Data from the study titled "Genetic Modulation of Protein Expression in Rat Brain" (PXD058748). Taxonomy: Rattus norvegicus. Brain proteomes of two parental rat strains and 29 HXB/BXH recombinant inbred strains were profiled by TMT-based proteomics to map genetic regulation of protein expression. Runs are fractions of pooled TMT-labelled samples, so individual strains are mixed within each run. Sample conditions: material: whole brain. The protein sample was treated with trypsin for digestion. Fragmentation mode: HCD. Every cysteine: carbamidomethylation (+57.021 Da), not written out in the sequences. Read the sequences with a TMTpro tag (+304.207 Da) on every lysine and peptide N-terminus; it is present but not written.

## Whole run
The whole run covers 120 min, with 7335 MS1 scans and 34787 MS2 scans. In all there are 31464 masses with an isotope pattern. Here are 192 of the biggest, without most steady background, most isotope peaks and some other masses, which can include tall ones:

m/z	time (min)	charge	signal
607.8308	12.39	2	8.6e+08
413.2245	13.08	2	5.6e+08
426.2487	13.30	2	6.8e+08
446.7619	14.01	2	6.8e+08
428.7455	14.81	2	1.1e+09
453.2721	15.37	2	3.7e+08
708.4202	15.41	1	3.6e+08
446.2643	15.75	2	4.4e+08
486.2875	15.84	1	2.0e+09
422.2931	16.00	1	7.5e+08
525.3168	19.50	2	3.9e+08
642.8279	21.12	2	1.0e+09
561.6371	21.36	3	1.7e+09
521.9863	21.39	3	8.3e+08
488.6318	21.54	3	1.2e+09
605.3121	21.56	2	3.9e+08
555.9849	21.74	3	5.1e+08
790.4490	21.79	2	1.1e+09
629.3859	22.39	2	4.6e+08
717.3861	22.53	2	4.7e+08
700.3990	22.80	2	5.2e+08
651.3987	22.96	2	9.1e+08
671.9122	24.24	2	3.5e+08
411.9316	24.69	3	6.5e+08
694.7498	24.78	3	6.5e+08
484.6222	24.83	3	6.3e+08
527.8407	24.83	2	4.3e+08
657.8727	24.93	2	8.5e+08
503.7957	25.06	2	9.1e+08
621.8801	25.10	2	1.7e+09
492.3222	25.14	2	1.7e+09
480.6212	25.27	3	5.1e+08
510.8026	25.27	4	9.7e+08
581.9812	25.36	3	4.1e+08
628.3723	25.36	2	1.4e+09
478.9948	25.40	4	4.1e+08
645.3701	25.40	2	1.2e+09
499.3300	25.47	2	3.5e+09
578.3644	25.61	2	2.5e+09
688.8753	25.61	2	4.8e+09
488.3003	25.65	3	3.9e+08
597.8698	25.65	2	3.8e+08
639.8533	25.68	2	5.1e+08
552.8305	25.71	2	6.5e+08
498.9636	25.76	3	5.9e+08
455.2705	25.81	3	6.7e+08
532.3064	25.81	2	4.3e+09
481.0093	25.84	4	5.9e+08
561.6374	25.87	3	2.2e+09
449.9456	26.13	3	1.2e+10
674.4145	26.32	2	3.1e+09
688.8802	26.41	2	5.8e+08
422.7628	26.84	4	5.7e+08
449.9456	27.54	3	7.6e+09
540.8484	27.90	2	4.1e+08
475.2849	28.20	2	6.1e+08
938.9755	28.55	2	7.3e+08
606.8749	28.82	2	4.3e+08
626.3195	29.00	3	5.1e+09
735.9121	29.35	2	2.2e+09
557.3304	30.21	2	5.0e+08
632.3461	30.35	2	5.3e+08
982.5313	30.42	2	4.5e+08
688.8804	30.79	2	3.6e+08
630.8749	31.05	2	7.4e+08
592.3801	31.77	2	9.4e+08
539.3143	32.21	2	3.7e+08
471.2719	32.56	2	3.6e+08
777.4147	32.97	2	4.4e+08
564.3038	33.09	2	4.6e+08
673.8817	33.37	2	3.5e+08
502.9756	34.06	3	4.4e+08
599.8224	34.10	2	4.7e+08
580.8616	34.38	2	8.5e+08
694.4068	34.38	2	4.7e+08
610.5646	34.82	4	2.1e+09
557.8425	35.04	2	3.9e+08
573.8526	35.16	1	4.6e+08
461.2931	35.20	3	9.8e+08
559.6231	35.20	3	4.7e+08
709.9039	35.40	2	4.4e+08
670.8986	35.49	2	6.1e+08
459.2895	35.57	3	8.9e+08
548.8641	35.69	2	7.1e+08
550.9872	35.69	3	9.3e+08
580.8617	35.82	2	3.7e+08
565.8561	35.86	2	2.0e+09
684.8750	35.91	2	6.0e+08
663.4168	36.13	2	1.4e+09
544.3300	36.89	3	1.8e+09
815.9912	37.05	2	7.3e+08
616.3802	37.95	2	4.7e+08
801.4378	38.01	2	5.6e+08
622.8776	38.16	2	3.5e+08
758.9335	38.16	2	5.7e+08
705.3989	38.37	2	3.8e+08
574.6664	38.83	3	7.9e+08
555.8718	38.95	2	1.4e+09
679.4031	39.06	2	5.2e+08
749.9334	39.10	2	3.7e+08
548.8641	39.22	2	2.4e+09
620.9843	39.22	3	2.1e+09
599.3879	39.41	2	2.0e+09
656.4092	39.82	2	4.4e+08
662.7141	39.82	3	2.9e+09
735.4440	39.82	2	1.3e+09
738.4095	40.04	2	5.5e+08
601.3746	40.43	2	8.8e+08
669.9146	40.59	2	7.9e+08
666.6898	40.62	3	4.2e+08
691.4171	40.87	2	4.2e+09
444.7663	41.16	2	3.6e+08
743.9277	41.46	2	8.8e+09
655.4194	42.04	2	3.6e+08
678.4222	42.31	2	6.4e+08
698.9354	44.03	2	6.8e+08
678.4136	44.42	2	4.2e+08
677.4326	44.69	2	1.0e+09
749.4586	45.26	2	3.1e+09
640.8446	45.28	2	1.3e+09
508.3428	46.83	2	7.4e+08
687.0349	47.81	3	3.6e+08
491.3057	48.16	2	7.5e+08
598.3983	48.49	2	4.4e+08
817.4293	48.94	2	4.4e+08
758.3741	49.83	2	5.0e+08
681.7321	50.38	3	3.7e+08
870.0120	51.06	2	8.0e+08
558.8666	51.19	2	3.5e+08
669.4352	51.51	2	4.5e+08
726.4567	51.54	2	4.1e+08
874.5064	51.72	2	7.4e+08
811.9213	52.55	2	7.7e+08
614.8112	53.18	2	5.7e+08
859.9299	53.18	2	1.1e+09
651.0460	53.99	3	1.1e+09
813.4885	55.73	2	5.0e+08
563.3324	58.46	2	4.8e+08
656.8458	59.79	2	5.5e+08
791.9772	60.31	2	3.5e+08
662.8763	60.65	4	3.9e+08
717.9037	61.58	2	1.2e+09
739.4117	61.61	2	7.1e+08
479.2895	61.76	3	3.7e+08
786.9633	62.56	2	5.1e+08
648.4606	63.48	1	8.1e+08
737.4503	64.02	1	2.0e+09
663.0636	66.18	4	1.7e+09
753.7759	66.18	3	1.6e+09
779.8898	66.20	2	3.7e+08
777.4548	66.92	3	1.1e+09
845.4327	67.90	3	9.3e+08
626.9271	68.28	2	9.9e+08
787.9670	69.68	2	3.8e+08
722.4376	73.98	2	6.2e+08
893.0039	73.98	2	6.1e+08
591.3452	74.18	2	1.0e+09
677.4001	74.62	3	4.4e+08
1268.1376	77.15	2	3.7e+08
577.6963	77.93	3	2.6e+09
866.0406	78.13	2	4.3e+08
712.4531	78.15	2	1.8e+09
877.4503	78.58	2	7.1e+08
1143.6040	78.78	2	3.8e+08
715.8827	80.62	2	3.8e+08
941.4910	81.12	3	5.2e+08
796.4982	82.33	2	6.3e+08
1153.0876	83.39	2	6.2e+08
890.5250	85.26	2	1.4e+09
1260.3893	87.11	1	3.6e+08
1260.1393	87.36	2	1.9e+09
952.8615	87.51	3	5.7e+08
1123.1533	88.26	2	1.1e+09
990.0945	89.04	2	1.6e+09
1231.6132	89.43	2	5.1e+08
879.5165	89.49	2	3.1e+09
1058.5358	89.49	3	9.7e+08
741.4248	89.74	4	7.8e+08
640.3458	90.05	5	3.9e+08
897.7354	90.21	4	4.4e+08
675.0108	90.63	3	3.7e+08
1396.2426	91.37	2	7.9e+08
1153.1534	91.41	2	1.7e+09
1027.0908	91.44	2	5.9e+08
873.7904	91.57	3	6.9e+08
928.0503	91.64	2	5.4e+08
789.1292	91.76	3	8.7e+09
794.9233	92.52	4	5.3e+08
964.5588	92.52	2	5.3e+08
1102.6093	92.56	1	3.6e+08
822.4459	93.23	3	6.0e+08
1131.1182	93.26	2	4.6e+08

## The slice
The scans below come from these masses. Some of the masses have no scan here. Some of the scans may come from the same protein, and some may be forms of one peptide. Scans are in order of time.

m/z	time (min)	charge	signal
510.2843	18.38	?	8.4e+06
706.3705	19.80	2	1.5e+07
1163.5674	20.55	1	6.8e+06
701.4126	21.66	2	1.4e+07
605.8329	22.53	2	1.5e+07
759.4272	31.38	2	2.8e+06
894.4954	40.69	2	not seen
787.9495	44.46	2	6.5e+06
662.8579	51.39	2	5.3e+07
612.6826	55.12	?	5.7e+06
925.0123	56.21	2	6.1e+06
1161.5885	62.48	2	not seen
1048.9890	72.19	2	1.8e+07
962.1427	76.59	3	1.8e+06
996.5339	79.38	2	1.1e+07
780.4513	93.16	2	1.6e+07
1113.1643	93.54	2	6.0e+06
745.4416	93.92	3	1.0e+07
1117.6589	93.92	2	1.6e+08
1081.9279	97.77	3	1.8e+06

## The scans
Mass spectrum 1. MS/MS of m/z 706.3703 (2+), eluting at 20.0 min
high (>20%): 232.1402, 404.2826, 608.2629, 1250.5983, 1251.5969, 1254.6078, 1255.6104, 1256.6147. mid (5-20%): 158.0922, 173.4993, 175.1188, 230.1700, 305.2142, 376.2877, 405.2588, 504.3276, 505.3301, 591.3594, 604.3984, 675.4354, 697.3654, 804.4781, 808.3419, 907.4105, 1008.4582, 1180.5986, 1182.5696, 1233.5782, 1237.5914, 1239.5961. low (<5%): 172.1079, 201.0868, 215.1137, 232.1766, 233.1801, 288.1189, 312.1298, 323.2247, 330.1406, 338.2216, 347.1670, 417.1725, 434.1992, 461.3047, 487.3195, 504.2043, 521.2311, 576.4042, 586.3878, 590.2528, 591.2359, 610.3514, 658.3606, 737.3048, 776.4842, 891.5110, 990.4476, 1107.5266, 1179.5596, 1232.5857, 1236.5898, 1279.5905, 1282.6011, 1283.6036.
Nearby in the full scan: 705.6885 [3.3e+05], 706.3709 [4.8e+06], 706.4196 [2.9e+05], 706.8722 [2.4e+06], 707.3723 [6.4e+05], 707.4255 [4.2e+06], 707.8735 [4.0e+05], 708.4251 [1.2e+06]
Ranking:
1. VTVAESSSDGR [99%]
From: Synaptotagmin-12 (Syt12, P97610)
Assignments: 158.0922 y1-NH3; 175.1188 y1; 201.0868 int(AE); 215.1137 y2-NH3; 232.1402 y2; 288.1189 int(AES); 305.2142 whole tag; 330.1406 y3-NH3; 347.1670 y3; 376.2877 a1; 404.2826 b1; 417.1725 y4-NH3; 434.1992 y4; 487.3195 b2-H2O; 504.2043 y5-NH3; 505.3301 b2; 521.2311 y5; 576.4042 a3; 586.3878 b3-H2O; 590.2528 y6-H2O; 591.2359 y6-NH3; 604.3984 b3; 608.2629 y6; 675.4354 b4; 697.3654 p-H2O++; 737.3048 y7; 776.4842 a5; 804.4781 b5; 808.3419 y8; 891.5110 b6; 907.4105 y9; 990.4476 y10-H2O; 1008.4582 y10; 1180.5986 b9

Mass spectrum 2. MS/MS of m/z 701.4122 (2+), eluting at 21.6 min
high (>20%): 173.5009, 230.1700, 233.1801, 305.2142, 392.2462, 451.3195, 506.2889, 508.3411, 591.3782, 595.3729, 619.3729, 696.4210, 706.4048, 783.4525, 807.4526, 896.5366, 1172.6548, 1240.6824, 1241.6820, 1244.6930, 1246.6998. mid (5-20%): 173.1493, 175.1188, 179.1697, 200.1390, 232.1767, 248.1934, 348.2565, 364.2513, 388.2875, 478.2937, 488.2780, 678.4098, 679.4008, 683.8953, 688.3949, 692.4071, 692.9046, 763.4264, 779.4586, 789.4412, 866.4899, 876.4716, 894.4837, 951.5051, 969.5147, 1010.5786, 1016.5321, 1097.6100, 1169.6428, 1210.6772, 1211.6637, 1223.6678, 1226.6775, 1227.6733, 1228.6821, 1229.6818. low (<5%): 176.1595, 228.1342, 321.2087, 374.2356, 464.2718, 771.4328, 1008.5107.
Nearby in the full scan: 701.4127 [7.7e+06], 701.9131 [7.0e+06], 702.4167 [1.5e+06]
Ranking:
1. SNLSTSGK [99%]
From: CCR4-NOT transcription complex, subunit 2 (Cnot2, A0A8I5Y9U2)
Assignments: 200.1390 int(NL-CO); 228.1342 int(NL); 305.2142 whole tag; 364.2513 a1; 392.2462 b1; 451.3195 y1; 478.2937 a2; 488.2780 b2-H2O; 506.2889 b2; 508.3411 y2; 591.3782 a3; 595.3729 y3; 619.3729 b3; 678.4098 y4-H2O; 679.4008 y4-NH3; 688.3949 b4-H2O; 692.4071 p-H2O++; 692.9046 p-NH3++; 696.4210 y4; 706.4048 b4; 779.4586 a5; 783.4525 y5; 789.4412 b5-H2O; 807.4526 b5; 866.4899 a6; 876.4716 b6-H2O; 894.4837 b6; 896.5366 y6; 951.5051 b7; 1010.5786 y7

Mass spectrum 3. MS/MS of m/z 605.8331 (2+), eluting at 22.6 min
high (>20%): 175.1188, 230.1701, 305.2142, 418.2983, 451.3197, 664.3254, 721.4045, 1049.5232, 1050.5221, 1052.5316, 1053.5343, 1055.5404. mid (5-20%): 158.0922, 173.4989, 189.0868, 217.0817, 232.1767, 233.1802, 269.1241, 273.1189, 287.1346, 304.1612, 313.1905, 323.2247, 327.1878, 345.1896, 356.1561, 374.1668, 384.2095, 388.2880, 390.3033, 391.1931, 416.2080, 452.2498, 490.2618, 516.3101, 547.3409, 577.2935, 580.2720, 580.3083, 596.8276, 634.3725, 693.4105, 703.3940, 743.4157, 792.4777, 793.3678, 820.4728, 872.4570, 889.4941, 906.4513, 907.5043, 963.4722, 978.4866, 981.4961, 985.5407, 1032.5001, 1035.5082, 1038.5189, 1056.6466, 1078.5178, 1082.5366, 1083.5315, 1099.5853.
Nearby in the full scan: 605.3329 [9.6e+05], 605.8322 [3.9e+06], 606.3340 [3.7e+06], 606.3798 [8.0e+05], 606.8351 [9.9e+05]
Ranking:
1. LESSVSER [99%]
From: Neurabin-1 (Ppp1r9a, O35867)
Assignments: 158.0922 y1-NH3; 175.1188 y1; 287.1346 y2-NH3; 304.1612 y2; 305.2142 whole tag; 374.1668 y3-NH3; 390.3033 a1; 391.1931 y3; 418.2983 b1; 490.2618 y4; 547.3409 b2; 577.2935 y5; 596.8276 p-H2O++; 634.3725 b3; 664.3254 y6; 693.4105 a4; 703.3940 b4-H2O; 721.4045 b4; 792.4777 a5; 793.3678 y7; 820.4728 b5; 889.4941 b6-H2O; 907.5043 b6

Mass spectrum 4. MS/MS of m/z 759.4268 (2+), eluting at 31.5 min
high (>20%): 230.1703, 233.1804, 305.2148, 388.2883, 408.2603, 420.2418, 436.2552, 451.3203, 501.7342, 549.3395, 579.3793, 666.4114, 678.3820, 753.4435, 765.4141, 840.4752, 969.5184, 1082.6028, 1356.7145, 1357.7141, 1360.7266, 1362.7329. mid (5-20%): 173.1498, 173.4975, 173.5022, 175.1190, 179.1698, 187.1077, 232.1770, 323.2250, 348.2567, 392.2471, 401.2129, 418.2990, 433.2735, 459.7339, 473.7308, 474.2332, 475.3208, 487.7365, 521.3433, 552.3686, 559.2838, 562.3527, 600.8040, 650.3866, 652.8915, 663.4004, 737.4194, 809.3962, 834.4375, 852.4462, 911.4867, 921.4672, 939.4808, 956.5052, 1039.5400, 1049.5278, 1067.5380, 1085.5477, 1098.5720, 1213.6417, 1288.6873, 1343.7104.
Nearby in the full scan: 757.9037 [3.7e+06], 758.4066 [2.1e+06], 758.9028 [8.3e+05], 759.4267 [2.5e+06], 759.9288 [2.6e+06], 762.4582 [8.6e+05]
Ranking:
1. MLESSSQK [99%]
From: ER membrane protein complex subunit 4 (Emc4, A6HP48)
Assignments: 305.2148 whole tag; 408.2603 a1; 436.2552 b1; 451.3203 y1; 521.3433 a2; 549.3395 b2; 562.3527 y2-NH3; 579.3793 y2; 650.3866 a3; 666.4114 y3; 678.3820 b3; 737.4194 a4; 753.4435 y4; 765.4141 b4; 834.4375 b5-H2O; 840.4752 y5; 852.4462 b5; 911.4867 a6; 921.4672 b6-H2O; 939.4808 b6; 969.5184 y6; 1039.5400 a7; 1049.5278 b7-H2O; 1067.5380 b7; 1082.6028 y7

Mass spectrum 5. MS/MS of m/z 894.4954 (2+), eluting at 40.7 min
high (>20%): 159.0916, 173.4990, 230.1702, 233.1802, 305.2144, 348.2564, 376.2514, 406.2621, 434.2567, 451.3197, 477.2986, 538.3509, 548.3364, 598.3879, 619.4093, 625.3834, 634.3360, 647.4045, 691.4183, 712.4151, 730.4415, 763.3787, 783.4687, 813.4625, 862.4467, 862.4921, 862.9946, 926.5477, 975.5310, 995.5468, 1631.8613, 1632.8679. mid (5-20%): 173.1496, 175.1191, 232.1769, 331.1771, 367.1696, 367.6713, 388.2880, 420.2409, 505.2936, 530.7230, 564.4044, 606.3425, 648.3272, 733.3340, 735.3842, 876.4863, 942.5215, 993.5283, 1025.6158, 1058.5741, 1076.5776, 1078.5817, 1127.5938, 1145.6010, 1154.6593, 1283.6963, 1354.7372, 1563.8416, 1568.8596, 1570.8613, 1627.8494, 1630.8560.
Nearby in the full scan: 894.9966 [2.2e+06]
Ranking:
1. EAEEVITSSSK [99%]
From: Transmembrane protein 255A (Tmem255a, Q7TMP6)
Assignments: 305.2144 whole tag; 406.2621 a1; 434.2567 b1; 451.3197 y1; 477.2986 a2; 505.2936 b2; 538.3509 y2; 606.3425 a3; 625.3834 y3; 634.3360 b3; 712.4151 y4; 735.3842 a4; 763.3787 b4; 813.4625 y5; 862.4467 b5; 926.5477 y6; 975.5310 b6; 1025.6158 y7; 1058.5741 b7-H2O; 1076.5776 b7; 1145.6010 b8-H2O; 1154.6593 y8; 1283.6963 y9; 1354.7372 y10
Probably co-isolated: ATAVM[Oxidation]PDGQFK/2 at m/z 894.99, with 548.3364 b3; 598.3879 y2; 647.4045 b4; 783.4687 y4; 995.5468 y6

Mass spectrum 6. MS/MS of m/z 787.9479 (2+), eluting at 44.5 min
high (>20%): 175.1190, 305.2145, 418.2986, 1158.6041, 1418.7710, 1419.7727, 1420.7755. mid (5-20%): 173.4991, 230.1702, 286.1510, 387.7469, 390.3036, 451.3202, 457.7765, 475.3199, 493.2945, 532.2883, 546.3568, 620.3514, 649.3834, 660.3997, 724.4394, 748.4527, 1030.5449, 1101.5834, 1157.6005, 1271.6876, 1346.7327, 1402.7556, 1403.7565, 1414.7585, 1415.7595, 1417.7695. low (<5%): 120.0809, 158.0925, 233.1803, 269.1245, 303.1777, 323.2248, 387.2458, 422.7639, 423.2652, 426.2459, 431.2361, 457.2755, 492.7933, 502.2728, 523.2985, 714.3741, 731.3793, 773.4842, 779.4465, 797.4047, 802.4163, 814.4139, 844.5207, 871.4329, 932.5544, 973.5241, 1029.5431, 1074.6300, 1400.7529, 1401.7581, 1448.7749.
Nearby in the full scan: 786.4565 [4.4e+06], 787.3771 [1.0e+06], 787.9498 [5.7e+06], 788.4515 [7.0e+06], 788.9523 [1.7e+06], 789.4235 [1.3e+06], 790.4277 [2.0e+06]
Ranking:
1. LGAGGLASAAAGAQR [99%]
From: Proline-rich transmembrane protein 1 (Prrt1, Q6MG82)
Assignments: 158.0925 y1-NH3; 175.1190 y1; 286.1510 y2-NH3; 303.1777 y2; 305.2145 whole tag; 390.3036 a1; 418.2986 b1; 431.2361 y4; 475.3199 b2; 502.2728 y5; 546.3568 b3; 660.3997 b5; 731.3793 y8; 773.4842 b6; 802.4163 y9; 844.5207 b7; 1029.5431 y12; 1157.6005 y14

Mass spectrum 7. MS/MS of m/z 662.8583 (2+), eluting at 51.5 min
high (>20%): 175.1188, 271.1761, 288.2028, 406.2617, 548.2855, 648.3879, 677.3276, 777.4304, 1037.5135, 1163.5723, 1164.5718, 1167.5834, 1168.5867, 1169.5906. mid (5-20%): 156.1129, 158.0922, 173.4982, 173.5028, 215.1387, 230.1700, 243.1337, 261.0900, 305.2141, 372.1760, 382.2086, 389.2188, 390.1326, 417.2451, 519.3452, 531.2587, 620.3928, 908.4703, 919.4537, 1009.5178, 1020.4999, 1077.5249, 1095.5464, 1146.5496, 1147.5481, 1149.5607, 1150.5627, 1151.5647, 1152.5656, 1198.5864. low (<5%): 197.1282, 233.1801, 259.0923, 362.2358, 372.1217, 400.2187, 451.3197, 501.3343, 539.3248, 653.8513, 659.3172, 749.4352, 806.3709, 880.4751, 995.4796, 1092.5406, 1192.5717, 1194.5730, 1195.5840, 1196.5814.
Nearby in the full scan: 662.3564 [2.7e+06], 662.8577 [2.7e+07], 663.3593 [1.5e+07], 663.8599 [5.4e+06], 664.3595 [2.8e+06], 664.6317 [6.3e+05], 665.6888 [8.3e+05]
Ranking:
1. TLEEMELR [99%]
From: ELKS/Rab6-interacting/CAST family member 1 (Erc1, Q811U3) (or a close relative)
Assignments: 158.0922 y1-NH3; 175.1188 y1; 215.1387 int(LE-CO); 243.1337 int(LE); 259.0923 int(EE); 261.0900 int(EM); 271.1761 y2-NH3; 288.2028 y2; 305.2141 whole tag; 372.1217 int(EEM-H2O); 372.1760 int(LEE); 390.1326 int(EEM); 400.2187 y3-NH3; 406.2617 b1; 417.2451 y3; 501.3343 b2-H2O; 519.3452 b2; 531.2587 y4-NH3; 548.2855 y4; 620.3928 a3; 648.3879 b3; 653.8513 p-H2O++; 659.3172 y5-H2O; 677.3276 y5; 749.4352 a4; 777.4304 b4; 806.3709 y6; 880.4751 a5; 908.4703 b5; 919.4537 y7; 1009.5178 a6; 1037.5135 b6

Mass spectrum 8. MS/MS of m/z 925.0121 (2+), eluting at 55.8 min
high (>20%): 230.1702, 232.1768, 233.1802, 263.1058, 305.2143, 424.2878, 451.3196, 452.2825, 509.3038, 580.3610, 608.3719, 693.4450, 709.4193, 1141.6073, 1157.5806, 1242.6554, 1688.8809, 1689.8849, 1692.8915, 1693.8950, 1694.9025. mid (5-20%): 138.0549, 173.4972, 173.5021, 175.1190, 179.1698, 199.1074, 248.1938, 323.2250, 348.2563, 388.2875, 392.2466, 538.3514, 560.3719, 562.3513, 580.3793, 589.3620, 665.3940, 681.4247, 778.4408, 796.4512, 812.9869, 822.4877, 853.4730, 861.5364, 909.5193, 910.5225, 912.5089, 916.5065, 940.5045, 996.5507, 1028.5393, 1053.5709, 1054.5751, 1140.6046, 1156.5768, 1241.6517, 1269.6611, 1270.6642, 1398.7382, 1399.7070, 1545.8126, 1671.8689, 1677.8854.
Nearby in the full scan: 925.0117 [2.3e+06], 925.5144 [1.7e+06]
Ranking:
1. FGVTSGSSELEK [99%]
From: COMM domain containing 7 (Commd7, A0ABK0LV51)
Assignments: 305.2143 whole tag; 424.2878 a1; 451.3196 y1; 452.2825 b1; 509.3038 b2; 562.3513 y2-H2O; 580.3610 y2; 580.3793 a3; 608.3719 b3; 681.4247 a4; 693.4450 y3; 709.4193 b4; 778.4408 b5-H2O; 796.4512 b5; 822.4877 y4; 853.4730 b6; 909.5193 y5; 912.5089 a7; 916.5065 p-NH3++; 940.5045 b7; 996.5507 y6; 1053.5709 y7; 1054.5751 y7 13C; 1140.6046 y8; 1156.5768 b9; 1241.6517 y9; 1269.6611 b10

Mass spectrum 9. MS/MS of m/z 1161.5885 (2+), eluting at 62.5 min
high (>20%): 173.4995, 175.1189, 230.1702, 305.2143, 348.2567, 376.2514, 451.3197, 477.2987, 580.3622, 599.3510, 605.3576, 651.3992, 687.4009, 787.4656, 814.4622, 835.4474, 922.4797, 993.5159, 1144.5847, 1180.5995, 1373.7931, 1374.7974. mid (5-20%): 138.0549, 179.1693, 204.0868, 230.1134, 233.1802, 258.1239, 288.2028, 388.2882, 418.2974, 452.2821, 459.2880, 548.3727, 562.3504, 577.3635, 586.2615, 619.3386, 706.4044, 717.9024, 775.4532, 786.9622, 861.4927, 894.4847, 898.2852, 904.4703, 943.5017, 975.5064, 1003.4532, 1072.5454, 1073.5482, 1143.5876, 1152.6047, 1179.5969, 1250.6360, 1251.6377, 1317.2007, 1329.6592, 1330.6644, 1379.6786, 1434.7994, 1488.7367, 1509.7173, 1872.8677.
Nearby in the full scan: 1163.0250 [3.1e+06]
Ranking:
1. ATQTESAWAEEYAEK [99%]
From: Family with sequence similarity 117, member B (Fam117b, F1M8D5)
Assignments: 230.1134 int(TQ); 258.1239 int(AW); 305.2143 whole tag; 348.2567 a1; 376.2514 b1; 451.3197 y1; 459.2880 b2-H2O; 477.2987 b2; 562.3504 y2-H2O; 577.3635 a3; 580.3622 y2; 605.3576 b3; 651.3992 y3; 706.4044 b4; 814.4622 y4; 835.4474 b5; 894.4847 a6; 904.4703 b6-H2O; 922.4797 b6; 943.5017 y5; 975.5064 b7-H2O; 993.5159 b7; 1072.5454 y6; 1073.5482 y6 13C; 1143.5876 y7; 1179.5969 b8; 1180.5995 b8 13C; 1250.6360 b9; 1251.6377 b9 13C; 1329.6592 y8; 1379.6786 b10

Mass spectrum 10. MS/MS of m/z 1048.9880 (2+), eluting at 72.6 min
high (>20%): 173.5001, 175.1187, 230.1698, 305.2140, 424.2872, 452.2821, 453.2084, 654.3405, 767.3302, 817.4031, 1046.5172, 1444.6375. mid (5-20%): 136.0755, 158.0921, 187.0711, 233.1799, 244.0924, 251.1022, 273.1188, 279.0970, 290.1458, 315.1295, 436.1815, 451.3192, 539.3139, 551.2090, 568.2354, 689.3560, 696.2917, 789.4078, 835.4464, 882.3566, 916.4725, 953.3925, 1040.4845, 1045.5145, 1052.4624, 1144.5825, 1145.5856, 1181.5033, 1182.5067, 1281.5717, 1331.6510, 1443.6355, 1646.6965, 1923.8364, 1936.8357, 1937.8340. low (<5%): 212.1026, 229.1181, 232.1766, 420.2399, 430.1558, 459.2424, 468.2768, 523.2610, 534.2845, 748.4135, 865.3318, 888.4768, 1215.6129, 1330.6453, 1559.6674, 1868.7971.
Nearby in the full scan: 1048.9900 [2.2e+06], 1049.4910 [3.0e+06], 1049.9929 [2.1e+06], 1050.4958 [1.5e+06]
Ranking:
1. FSDYVEVADAQDYDR [99%]
From: Phosphatase and actin regulator 1 (Phactr1, P62024)
Assignments: 136.0755 imm Y; 158.0921 y1-NH3; 175.1187 y1; 187.0711 int(AD); 229.1181 int(VE); 244.0924 int(QD); 251.1022 int(DY-CO); 273.1188 y2-NH3; 279.0970 int(DY); 290.1458 y2; 305.2140 whole tag; 315.1295 int(DAQ); 424.2872 a1; 430.1558 int(DAQD); 436.1815 y3-NH3; 452.2821 b1; 453.2084 y3; 539.3139 b2; 551.2090 y4-NH3; 568.2354 y4; 654.3405 b3; 696.2917 y5; 767.3302 y6; 789.4078 a4; 817.4031 b4; 865.3318 y7-NH3; 882.3566 y7; 888.4768 a5; 916.4725 b5; 953.3925 y8; 1040.4845 p-NH3++; 1045.5145 b6; 1046.5172 b6 13C; 1052.4624 y9; 1144.5825 b7; 1181.5033 y10; 1182.5067 y10 13C; 1215.6129 b8; 1330.6453 b9; 1331.6510 b9 13C; 1443.6355 y12

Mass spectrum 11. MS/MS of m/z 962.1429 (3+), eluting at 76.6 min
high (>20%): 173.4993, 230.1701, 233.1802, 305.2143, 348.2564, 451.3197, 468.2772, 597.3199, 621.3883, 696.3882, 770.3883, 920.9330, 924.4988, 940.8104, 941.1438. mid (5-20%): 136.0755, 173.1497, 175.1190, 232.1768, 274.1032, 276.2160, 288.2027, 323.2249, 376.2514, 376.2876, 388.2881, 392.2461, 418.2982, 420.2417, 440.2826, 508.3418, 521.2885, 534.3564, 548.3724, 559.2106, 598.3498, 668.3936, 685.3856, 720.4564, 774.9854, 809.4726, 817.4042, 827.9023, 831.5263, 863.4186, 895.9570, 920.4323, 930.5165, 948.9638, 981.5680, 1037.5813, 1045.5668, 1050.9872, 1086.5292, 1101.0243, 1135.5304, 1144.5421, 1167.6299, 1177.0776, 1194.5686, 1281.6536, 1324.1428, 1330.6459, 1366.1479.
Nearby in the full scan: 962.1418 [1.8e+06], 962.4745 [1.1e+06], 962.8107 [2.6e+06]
Ranking:
1. YEVIDIEDGRDDDFNVSM[Oxidation]K [99%]
From: Rho guanine nucleotide exchange factor 9 (Arhgef9, Q9QX73)
Assignments: 136.0755 imm Y; 305.2143 whole tag; 440.2826 a1; 451.3197 y1; 468.2772 b1; 534.3564 y2-CH4SO; 597.3199 b2; 598.3498 y2; 621.3883 y3-CH4SO; 668.3936 a3; 685.3856 y3; 696.3882 b3; 720.4564 y4-CH4SO; 809.4726 b4; 920.4323 b13++; 920.9330 b13++ 13C; 924.4988 b5; 940.8104 p-CH4SO+++; 981.5680 y6-CH4SO; 1037.5813 b6; 1045.5668 y6; 1050.9872 b15++; 1135.5304 b17-NH3++; 1281.6536 b8

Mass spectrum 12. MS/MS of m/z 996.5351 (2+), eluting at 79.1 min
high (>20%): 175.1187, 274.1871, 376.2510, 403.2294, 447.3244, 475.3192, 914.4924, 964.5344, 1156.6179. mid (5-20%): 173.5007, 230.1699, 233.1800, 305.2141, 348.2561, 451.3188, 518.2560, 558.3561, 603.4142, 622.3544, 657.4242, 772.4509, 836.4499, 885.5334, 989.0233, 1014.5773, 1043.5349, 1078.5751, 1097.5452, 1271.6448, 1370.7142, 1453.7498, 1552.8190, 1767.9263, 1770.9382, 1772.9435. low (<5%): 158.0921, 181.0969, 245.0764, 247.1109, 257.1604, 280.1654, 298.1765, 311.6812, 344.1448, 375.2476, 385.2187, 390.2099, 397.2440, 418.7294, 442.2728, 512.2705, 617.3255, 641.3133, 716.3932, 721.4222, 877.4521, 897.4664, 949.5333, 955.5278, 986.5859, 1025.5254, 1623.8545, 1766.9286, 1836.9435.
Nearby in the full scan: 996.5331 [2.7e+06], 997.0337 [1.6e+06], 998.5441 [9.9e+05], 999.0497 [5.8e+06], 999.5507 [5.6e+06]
Ranking:
1. AVM[Oxidation]VDLEPTVVDEVR [99%]
From: Tubulin alpha-8 chain (Tuba8, Q6AY56)
Assignments: 158.0921 y1-NH3; 175.1187 y1; 245.0764 int(DE); 247.1109 int(VM[Oxidation]); 257.1604 y2-NH3; 274.1871 y2; 280.1654 int(PTV-H2O); 298.1765 int(PTV); 305.2141 whole tag; 344.1448 int(VDE); 348.2561 a1; 376.2510 b1; 385.2187 y3-H2O; 397.2440 int(PTVV); 403.2294 y3; 447.3244 a2; 475.3192 b2; 512.2705 int(PTVVD); 518.2560 y4; 558.3561 b3-CH4SO; 617.3255 y5; 622.3544 b3; 641.3133 int(PTVVDE); 657.4242 b4-CH4SO; 716.3932 y6; 721.4222 b4; 772.4509 b5-CH4SO; 836.4499 b5; 885.5334 b6-CH4SO; 897.4664 y8-NH3; 914.4924 y8; 949.5333 b6; 964.5344 p-CH4SO++; 1014.5773 b7-CH4SO; 1025.5254 y9-H2O; 1043.5349 y9; 1078.5751 b7; 1156.6179 y10; 1271.6448 y11; 1370.7142 y12; 1453.7498 y13-CH4SO; 1552.8190 y14-CH4SO

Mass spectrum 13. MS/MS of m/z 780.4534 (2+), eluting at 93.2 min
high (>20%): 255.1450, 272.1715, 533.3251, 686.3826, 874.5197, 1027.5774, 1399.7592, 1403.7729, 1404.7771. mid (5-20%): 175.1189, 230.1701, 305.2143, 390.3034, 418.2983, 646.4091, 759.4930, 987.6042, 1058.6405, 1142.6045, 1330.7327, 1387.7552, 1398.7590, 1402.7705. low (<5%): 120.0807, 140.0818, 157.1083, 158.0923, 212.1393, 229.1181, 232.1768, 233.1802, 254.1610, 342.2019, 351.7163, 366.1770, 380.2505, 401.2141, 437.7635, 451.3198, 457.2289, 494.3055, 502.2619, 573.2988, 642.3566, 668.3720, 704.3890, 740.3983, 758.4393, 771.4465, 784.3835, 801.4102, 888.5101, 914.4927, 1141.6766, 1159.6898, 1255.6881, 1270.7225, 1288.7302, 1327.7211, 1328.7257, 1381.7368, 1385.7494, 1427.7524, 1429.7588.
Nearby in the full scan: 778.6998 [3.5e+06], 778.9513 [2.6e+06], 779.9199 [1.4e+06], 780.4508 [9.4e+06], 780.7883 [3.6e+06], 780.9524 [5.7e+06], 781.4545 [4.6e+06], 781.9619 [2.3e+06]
Ranking:
1. LDLLDLATEPR [99%]
From: Beta-1,4 N-acetylgalactosaminyltransferase 1 (B4galnt1, Q10468)
Assignments: 157.1083 y1-H2O; 158.0923 y1-NH3; 175.1189 y1; 229.1181 int(DL); 254.1610 y2-H2O; 255.1450 y2-NH3; 272.1715 y2; 305.2143 whole tag; 342.2019 int(DLL); 390.3034 a1; 401.2141 y3; 418.2983 b1; 457.2289 int(DLLD); 502.2619 y4; 533.3251 b2; 573.2988 y5; 646.4091 b3; 668.3720 y6-H2O; 686.3826 y6; 759.4930 b4; 771.4465 p-H2O++; 784.3835 y7-NH3; 801.4102 y7; 874.5197 b5; 914.4927 y8; 987.6042 b6; 1027.5774 y9; 1058.6405 b7; 1141.6766 b8-H2O; 1142.6045 y10; 1159.6898 b8; 1270.7225 b9-H2O; 1288.7302 b9

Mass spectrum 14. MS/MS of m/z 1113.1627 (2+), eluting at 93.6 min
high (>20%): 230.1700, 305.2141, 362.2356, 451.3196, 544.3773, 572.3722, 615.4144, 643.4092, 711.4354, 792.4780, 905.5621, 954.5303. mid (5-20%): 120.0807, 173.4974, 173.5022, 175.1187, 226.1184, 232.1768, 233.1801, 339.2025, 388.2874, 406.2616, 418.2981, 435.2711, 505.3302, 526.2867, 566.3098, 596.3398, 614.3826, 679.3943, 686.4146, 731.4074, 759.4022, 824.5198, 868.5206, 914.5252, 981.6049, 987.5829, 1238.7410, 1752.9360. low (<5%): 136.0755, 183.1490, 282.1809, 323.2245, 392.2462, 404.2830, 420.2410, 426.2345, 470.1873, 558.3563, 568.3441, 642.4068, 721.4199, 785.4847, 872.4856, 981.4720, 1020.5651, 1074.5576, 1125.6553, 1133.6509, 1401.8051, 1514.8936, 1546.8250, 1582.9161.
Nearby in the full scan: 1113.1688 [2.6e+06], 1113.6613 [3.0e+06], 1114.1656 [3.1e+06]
Ranking:
1. GPLAPQISGLYLPYK [99%]
From: 5'-nucleotidase (Nt5e, P21588)
Assignments: 136.0755 imm Y; 226.1184 int(PQ); 282.1809 int(PLA); 305.2141 whole tag; 339.2025 int(PQI); 362.2356 b1; 426.2345 int(PQIS); 451.3196 y1; 544.3773 a3; 572.3722 b3; 596.3398 int(PQISGL); 614.3826 y2; 615.4144 a4; 643.4092 b4; 711.4354 y3; 824.5198 y4; 868.5206 b6; 981.6049 b7; 987.5829 y5; 1125.6553 b9; 1238.7410 b10; 1401.8051 b11; 1514.8936 b12; 1582.9161 y11

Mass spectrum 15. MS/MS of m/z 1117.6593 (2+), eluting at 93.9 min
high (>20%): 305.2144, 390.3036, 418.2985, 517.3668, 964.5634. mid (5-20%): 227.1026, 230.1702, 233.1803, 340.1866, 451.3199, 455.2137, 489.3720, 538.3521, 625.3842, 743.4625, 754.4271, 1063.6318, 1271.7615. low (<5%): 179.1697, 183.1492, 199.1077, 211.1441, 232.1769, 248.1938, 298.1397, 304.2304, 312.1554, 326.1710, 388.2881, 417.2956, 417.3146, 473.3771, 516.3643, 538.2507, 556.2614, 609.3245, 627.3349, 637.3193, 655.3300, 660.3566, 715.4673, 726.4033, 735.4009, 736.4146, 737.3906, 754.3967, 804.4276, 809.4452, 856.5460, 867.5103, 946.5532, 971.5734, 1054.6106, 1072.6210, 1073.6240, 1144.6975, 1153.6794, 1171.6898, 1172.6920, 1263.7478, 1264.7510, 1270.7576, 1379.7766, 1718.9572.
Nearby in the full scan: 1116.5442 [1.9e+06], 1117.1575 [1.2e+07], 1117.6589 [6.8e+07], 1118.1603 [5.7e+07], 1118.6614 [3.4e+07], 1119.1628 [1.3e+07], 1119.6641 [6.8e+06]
Ranking:
1. LVPELDTVVPLESSK [99%]
From: Propionyl-CoA carboxylase beta chain, mitochondrial (Pccb, P07633)
Assignments: 183.1492 int(PL-CO); 199.1077 int(PE-CO); 211.1441 int(PL); 227.1026 int(PE); 305.2144 whole tag; 326.1710 int(VPE); 340.1866 int(PEL); 390.3036 a1; 418.2985 b1; 451.3199 y1; 455.2137 int(PELD); 489.3720 a2; 517.3668 b2; 538.3521 y2; 556.2614 int(PELDT); 625.3842 y3; 655.3300 int(PELDTV); 715.4673 a4; 736.4146 y4-H2O; 743.4625 b4; 754.4271 y4; 856.5460 b5; 867.5103 y5; 946.5532 y6-H2O; 964.5634 y6; 971.5734 b6; 1054.6106 b7-H2O; 1063.6318 y7; 1072.6210 b7; 1073.6240 b7 13C; 1144.6975 y8-H2O; 1153.6794 b8-H2O; 1171.6898 b8; 1172.6920 b8 13C; 1263.7478 y9; 1264.7510 y9 13C; 1270.7576 b9

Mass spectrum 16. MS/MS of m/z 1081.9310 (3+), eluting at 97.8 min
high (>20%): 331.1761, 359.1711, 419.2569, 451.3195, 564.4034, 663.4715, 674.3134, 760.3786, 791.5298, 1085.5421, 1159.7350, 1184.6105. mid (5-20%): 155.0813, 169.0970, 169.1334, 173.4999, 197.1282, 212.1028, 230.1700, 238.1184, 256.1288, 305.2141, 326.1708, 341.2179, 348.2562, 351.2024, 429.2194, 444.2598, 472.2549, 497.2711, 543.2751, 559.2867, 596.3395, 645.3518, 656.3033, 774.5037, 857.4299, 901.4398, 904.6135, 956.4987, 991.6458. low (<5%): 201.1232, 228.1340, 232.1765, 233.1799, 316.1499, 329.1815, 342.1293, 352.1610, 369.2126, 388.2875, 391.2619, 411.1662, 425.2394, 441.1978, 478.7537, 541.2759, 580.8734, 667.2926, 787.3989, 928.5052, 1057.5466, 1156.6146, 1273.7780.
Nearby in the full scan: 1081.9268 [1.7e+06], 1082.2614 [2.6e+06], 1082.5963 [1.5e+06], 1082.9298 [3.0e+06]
Ranking:
1. NPEDPVEVPGGFLSDLNPASLQVIK [99%]
From: Glutamine--tRNA ligase (Qars1, Q66H61)
Assignments: 155.0813 int(PG); 169.0970 int(PA); 169.1334 int(PV-CO); 197.1282 int(PV); 201.1232 int(LS); 212.1028 int(NP); 228.1340 int(LN); 238.1184 int(PAS-H2O); 256.1288 int(PAS); 305.2141 whole tag; 316.1499 int(LSD); 326.1708 int(PVE); 329.1815 int(SLQ); 341.2179 int(LQV); 342.1293 int(PED); 359.1711 int(PGGF); 369.2126 int(PASL); 391.2619 a1; 419.2569 b1; 425.2394 int(PVEV); 441.1978 int(EDPV); 451.3195 y1; 472.2549 int(PGGFL); 497.2711 int(PASLQ); 559.2867 int(PGGFLS); 564.4034 y2; 596.3395 int(PASLQV); 645.3518 b3; 663.4715 y3; 667.2926 int(PEDPVE); 760.3786 b4; 774.5037 y4-NH3; 791.5298 y4; 857.4299 b5; 904.6135 y5; 928.5052 a6; 956.4987 b6; 991.6458 y6; 1057.5466 a7; 1085.5421 b7; 1156.6146 a8; 1159.7350 y8; 1184.6105 b8; 1273.7780 y9

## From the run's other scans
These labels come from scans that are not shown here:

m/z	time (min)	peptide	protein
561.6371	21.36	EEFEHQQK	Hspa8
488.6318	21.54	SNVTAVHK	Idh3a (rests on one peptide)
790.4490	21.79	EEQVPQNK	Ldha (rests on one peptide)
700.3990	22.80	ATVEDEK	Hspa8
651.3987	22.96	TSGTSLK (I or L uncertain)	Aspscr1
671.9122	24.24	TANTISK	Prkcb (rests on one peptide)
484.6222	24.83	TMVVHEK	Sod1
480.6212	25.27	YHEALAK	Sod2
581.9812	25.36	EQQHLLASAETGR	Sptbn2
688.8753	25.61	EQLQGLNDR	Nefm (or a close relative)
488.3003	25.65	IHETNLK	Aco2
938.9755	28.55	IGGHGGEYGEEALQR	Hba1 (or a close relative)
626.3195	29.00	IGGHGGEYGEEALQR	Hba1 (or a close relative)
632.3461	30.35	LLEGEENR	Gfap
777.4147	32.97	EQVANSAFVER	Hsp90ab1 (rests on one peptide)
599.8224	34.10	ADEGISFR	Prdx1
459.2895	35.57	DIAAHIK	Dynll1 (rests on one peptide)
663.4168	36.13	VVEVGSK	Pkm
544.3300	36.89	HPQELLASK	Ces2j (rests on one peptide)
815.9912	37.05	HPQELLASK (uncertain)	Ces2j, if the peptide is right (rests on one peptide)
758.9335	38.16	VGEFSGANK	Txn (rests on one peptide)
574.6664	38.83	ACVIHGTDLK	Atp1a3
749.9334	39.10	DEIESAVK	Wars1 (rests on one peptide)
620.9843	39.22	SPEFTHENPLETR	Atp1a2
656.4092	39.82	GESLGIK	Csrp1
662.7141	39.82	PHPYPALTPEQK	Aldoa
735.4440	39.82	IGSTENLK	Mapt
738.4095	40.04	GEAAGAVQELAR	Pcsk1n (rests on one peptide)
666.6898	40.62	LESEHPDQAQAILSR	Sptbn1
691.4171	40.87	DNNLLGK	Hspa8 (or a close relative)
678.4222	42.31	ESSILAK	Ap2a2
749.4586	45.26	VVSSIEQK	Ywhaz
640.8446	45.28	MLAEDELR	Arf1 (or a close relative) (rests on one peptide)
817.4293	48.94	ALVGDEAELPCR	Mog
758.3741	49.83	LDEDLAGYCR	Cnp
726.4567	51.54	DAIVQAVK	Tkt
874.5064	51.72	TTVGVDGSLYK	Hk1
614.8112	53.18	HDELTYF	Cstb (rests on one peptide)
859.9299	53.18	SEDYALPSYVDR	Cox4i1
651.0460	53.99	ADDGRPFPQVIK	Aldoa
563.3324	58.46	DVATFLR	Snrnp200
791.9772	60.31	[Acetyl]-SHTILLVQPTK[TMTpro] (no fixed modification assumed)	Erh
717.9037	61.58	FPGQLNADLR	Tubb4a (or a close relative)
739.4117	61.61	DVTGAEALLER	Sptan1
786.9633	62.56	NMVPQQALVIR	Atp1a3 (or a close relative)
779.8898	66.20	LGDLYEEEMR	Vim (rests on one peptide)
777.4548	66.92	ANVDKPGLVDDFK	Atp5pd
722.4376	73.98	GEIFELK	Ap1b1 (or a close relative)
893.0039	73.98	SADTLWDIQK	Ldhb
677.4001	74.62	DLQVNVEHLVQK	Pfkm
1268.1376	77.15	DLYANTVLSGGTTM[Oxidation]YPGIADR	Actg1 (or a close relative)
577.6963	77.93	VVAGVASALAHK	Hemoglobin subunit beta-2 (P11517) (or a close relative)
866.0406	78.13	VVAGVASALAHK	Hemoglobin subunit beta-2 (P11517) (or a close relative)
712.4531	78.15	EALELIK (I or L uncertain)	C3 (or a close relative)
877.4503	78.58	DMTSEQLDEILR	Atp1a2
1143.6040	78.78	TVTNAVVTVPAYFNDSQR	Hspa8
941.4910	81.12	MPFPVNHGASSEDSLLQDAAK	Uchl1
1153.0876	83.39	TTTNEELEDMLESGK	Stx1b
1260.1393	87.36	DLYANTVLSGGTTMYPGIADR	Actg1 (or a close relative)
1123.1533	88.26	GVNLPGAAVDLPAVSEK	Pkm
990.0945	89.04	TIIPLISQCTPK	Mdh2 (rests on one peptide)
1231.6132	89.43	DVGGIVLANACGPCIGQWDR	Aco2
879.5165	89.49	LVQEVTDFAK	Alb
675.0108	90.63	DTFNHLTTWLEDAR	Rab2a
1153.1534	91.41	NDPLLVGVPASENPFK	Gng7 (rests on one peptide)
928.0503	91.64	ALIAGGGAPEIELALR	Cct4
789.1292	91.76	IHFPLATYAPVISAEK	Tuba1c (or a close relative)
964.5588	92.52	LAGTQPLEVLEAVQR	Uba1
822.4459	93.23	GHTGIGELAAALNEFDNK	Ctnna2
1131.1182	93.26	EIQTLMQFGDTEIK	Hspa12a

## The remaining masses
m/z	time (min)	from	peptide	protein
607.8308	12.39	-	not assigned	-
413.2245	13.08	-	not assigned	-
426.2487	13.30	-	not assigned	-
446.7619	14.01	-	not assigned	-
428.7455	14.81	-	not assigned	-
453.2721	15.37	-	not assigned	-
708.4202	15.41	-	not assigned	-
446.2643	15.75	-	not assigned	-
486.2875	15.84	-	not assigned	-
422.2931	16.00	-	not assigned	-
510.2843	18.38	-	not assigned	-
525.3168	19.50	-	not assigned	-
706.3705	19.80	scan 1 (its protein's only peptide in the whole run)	VTVAESSSDGR	Syt12 (rests on one peptide)
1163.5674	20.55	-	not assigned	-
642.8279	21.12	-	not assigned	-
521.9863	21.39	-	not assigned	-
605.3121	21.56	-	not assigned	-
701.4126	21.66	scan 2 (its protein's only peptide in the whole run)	SNLSTSGK	Cnot2 (rests on one peptide)
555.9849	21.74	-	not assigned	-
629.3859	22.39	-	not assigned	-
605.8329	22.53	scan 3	LESSVSER	Ppp1r9a
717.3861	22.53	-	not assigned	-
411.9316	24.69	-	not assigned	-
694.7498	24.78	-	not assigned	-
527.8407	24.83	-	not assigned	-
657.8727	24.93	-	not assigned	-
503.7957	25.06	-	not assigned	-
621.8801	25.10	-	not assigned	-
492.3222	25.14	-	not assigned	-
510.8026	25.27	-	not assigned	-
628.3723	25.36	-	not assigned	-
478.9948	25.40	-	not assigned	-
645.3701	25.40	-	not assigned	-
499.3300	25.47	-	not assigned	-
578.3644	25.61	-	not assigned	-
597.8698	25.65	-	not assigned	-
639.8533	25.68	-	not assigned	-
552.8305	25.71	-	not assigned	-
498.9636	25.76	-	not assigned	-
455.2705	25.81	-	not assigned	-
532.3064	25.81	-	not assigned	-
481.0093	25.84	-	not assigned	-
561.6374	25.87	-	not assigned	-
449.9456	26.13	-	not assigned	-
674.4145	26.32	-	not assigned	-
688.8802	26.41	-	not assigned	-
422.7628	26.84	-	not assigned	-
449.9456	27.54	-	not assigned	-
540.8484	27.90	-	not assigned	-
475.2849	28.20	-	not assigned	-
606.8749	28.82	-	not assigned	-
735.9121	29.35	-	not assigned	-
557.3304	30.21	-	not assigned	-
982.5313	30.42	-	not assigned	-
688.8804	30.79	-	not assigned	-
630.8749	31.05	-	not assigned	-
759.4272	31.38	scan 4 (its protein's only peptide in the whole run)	MLESSSQK	Emc4 (rests on one peptide)
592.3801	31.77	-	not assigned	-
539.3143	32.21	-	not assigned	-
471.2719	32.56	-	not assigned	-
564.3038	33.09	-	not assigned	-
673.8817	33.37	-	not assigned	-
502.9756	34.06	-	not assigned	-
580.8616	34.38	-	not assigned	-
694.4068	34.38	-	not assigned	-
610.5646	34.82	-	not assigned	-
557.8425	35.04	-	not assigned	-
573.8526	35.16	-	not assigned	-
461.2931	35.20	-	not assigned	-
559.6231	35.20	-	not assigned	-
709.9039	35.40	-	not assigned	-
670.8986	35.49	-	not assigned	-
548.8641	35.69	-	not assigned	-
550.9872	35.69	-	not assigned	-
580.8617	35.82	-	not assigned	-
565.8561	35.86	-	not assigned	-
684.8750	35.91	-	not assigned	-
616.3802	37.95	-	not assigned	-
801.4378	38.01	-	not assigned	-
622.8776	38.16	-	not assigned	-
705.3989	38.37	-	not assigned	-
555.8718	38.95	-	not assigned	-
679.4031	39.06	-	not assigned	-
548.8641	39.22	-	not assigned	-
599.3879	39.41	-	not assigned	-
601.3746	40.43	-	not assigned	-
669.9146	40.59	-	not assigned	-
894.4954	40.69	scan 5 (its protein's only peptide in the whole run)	EAEEVITSSSK	Tmem255a (rests on one peptide)
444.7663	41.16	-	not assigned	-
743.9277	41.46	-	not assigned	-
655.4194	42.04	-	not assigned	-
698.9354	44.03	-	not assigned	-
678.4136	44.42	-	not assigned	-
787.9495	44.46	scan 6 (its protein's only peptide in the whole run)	LGAGGLASAAAGAQR	Prrt1 (rests on one peptide)
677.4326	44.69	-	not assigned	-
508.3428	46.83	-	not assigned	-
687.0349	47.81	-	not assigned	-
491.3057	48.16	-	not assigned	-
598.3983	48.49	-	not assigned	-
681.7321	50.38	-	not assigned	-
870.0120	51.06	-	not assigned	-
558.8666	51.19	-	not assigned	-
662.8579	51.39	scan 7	TLEEMELR	Erc1 (or a close relative)
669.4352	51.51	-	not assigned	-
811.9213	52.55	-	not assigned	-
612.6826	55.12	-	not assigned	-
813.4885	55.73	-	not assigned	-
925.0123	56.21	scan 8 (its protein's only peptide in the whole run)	FGVTSGSSELEK	Commd7 (rests on one peptide)
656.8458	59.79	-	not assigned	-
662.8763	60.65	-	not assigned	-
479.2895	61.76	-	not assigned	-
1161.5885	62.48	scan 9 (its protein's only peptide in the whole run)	ATQTESAWAEEYAEK	Fam117b (rests on one peptide)
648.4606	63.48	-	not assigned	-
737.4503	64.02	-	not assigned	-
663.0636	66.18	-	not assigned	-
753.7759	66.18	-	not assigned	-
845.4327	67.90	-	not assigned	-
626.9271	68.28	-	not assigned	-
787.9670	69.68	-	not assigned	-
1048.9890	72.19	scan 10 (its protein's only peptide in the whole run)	FSDYVEVADAQDYDR	Phactr1 (rests on one peptide)
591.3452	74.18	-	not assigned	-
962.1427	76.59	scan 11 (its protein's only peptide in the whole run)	YEVIDIEDGRDDDFNVSM[Oxidation]K	Arhgef9 (rests on one peptide)
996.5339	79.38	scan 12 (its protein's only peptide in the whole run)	AVM[Oxidation]VDLEPTVVDEVR	Tuba8 (rests on one peptide)
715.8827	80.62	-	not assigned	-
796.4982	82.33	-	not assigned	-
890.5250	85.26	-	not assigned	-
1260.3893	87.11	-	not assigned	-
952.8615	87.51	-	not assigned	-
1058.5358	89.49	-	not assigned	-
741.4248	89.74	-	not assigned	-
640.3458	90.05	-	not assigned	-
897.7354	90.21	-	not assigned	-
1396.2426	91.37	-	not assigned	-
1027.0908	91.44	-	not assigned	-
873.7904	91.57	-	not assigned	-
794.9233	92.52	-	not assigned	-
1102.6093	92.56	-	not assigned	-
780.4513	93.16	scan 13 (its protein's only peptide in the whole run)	LDLLDLATEPR	B4galnt1 (rests on one peptide)
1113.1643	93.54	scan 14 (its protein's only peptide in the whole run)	GPLAPQISGLYLPYK	Nt5e (rests on one peptide)
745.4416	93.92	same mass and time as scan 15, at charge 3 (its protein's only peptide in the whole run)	LVPELDTVVPLESSK	Pccb (rests on one peptide)
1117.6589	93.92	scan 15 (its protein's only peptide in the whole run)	LVPELDTVVPLESSK	Pccb (rests on one peptide)
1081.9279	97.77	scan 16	NPEDPVEVPGGFLSDLNPASLQVIK	Qars1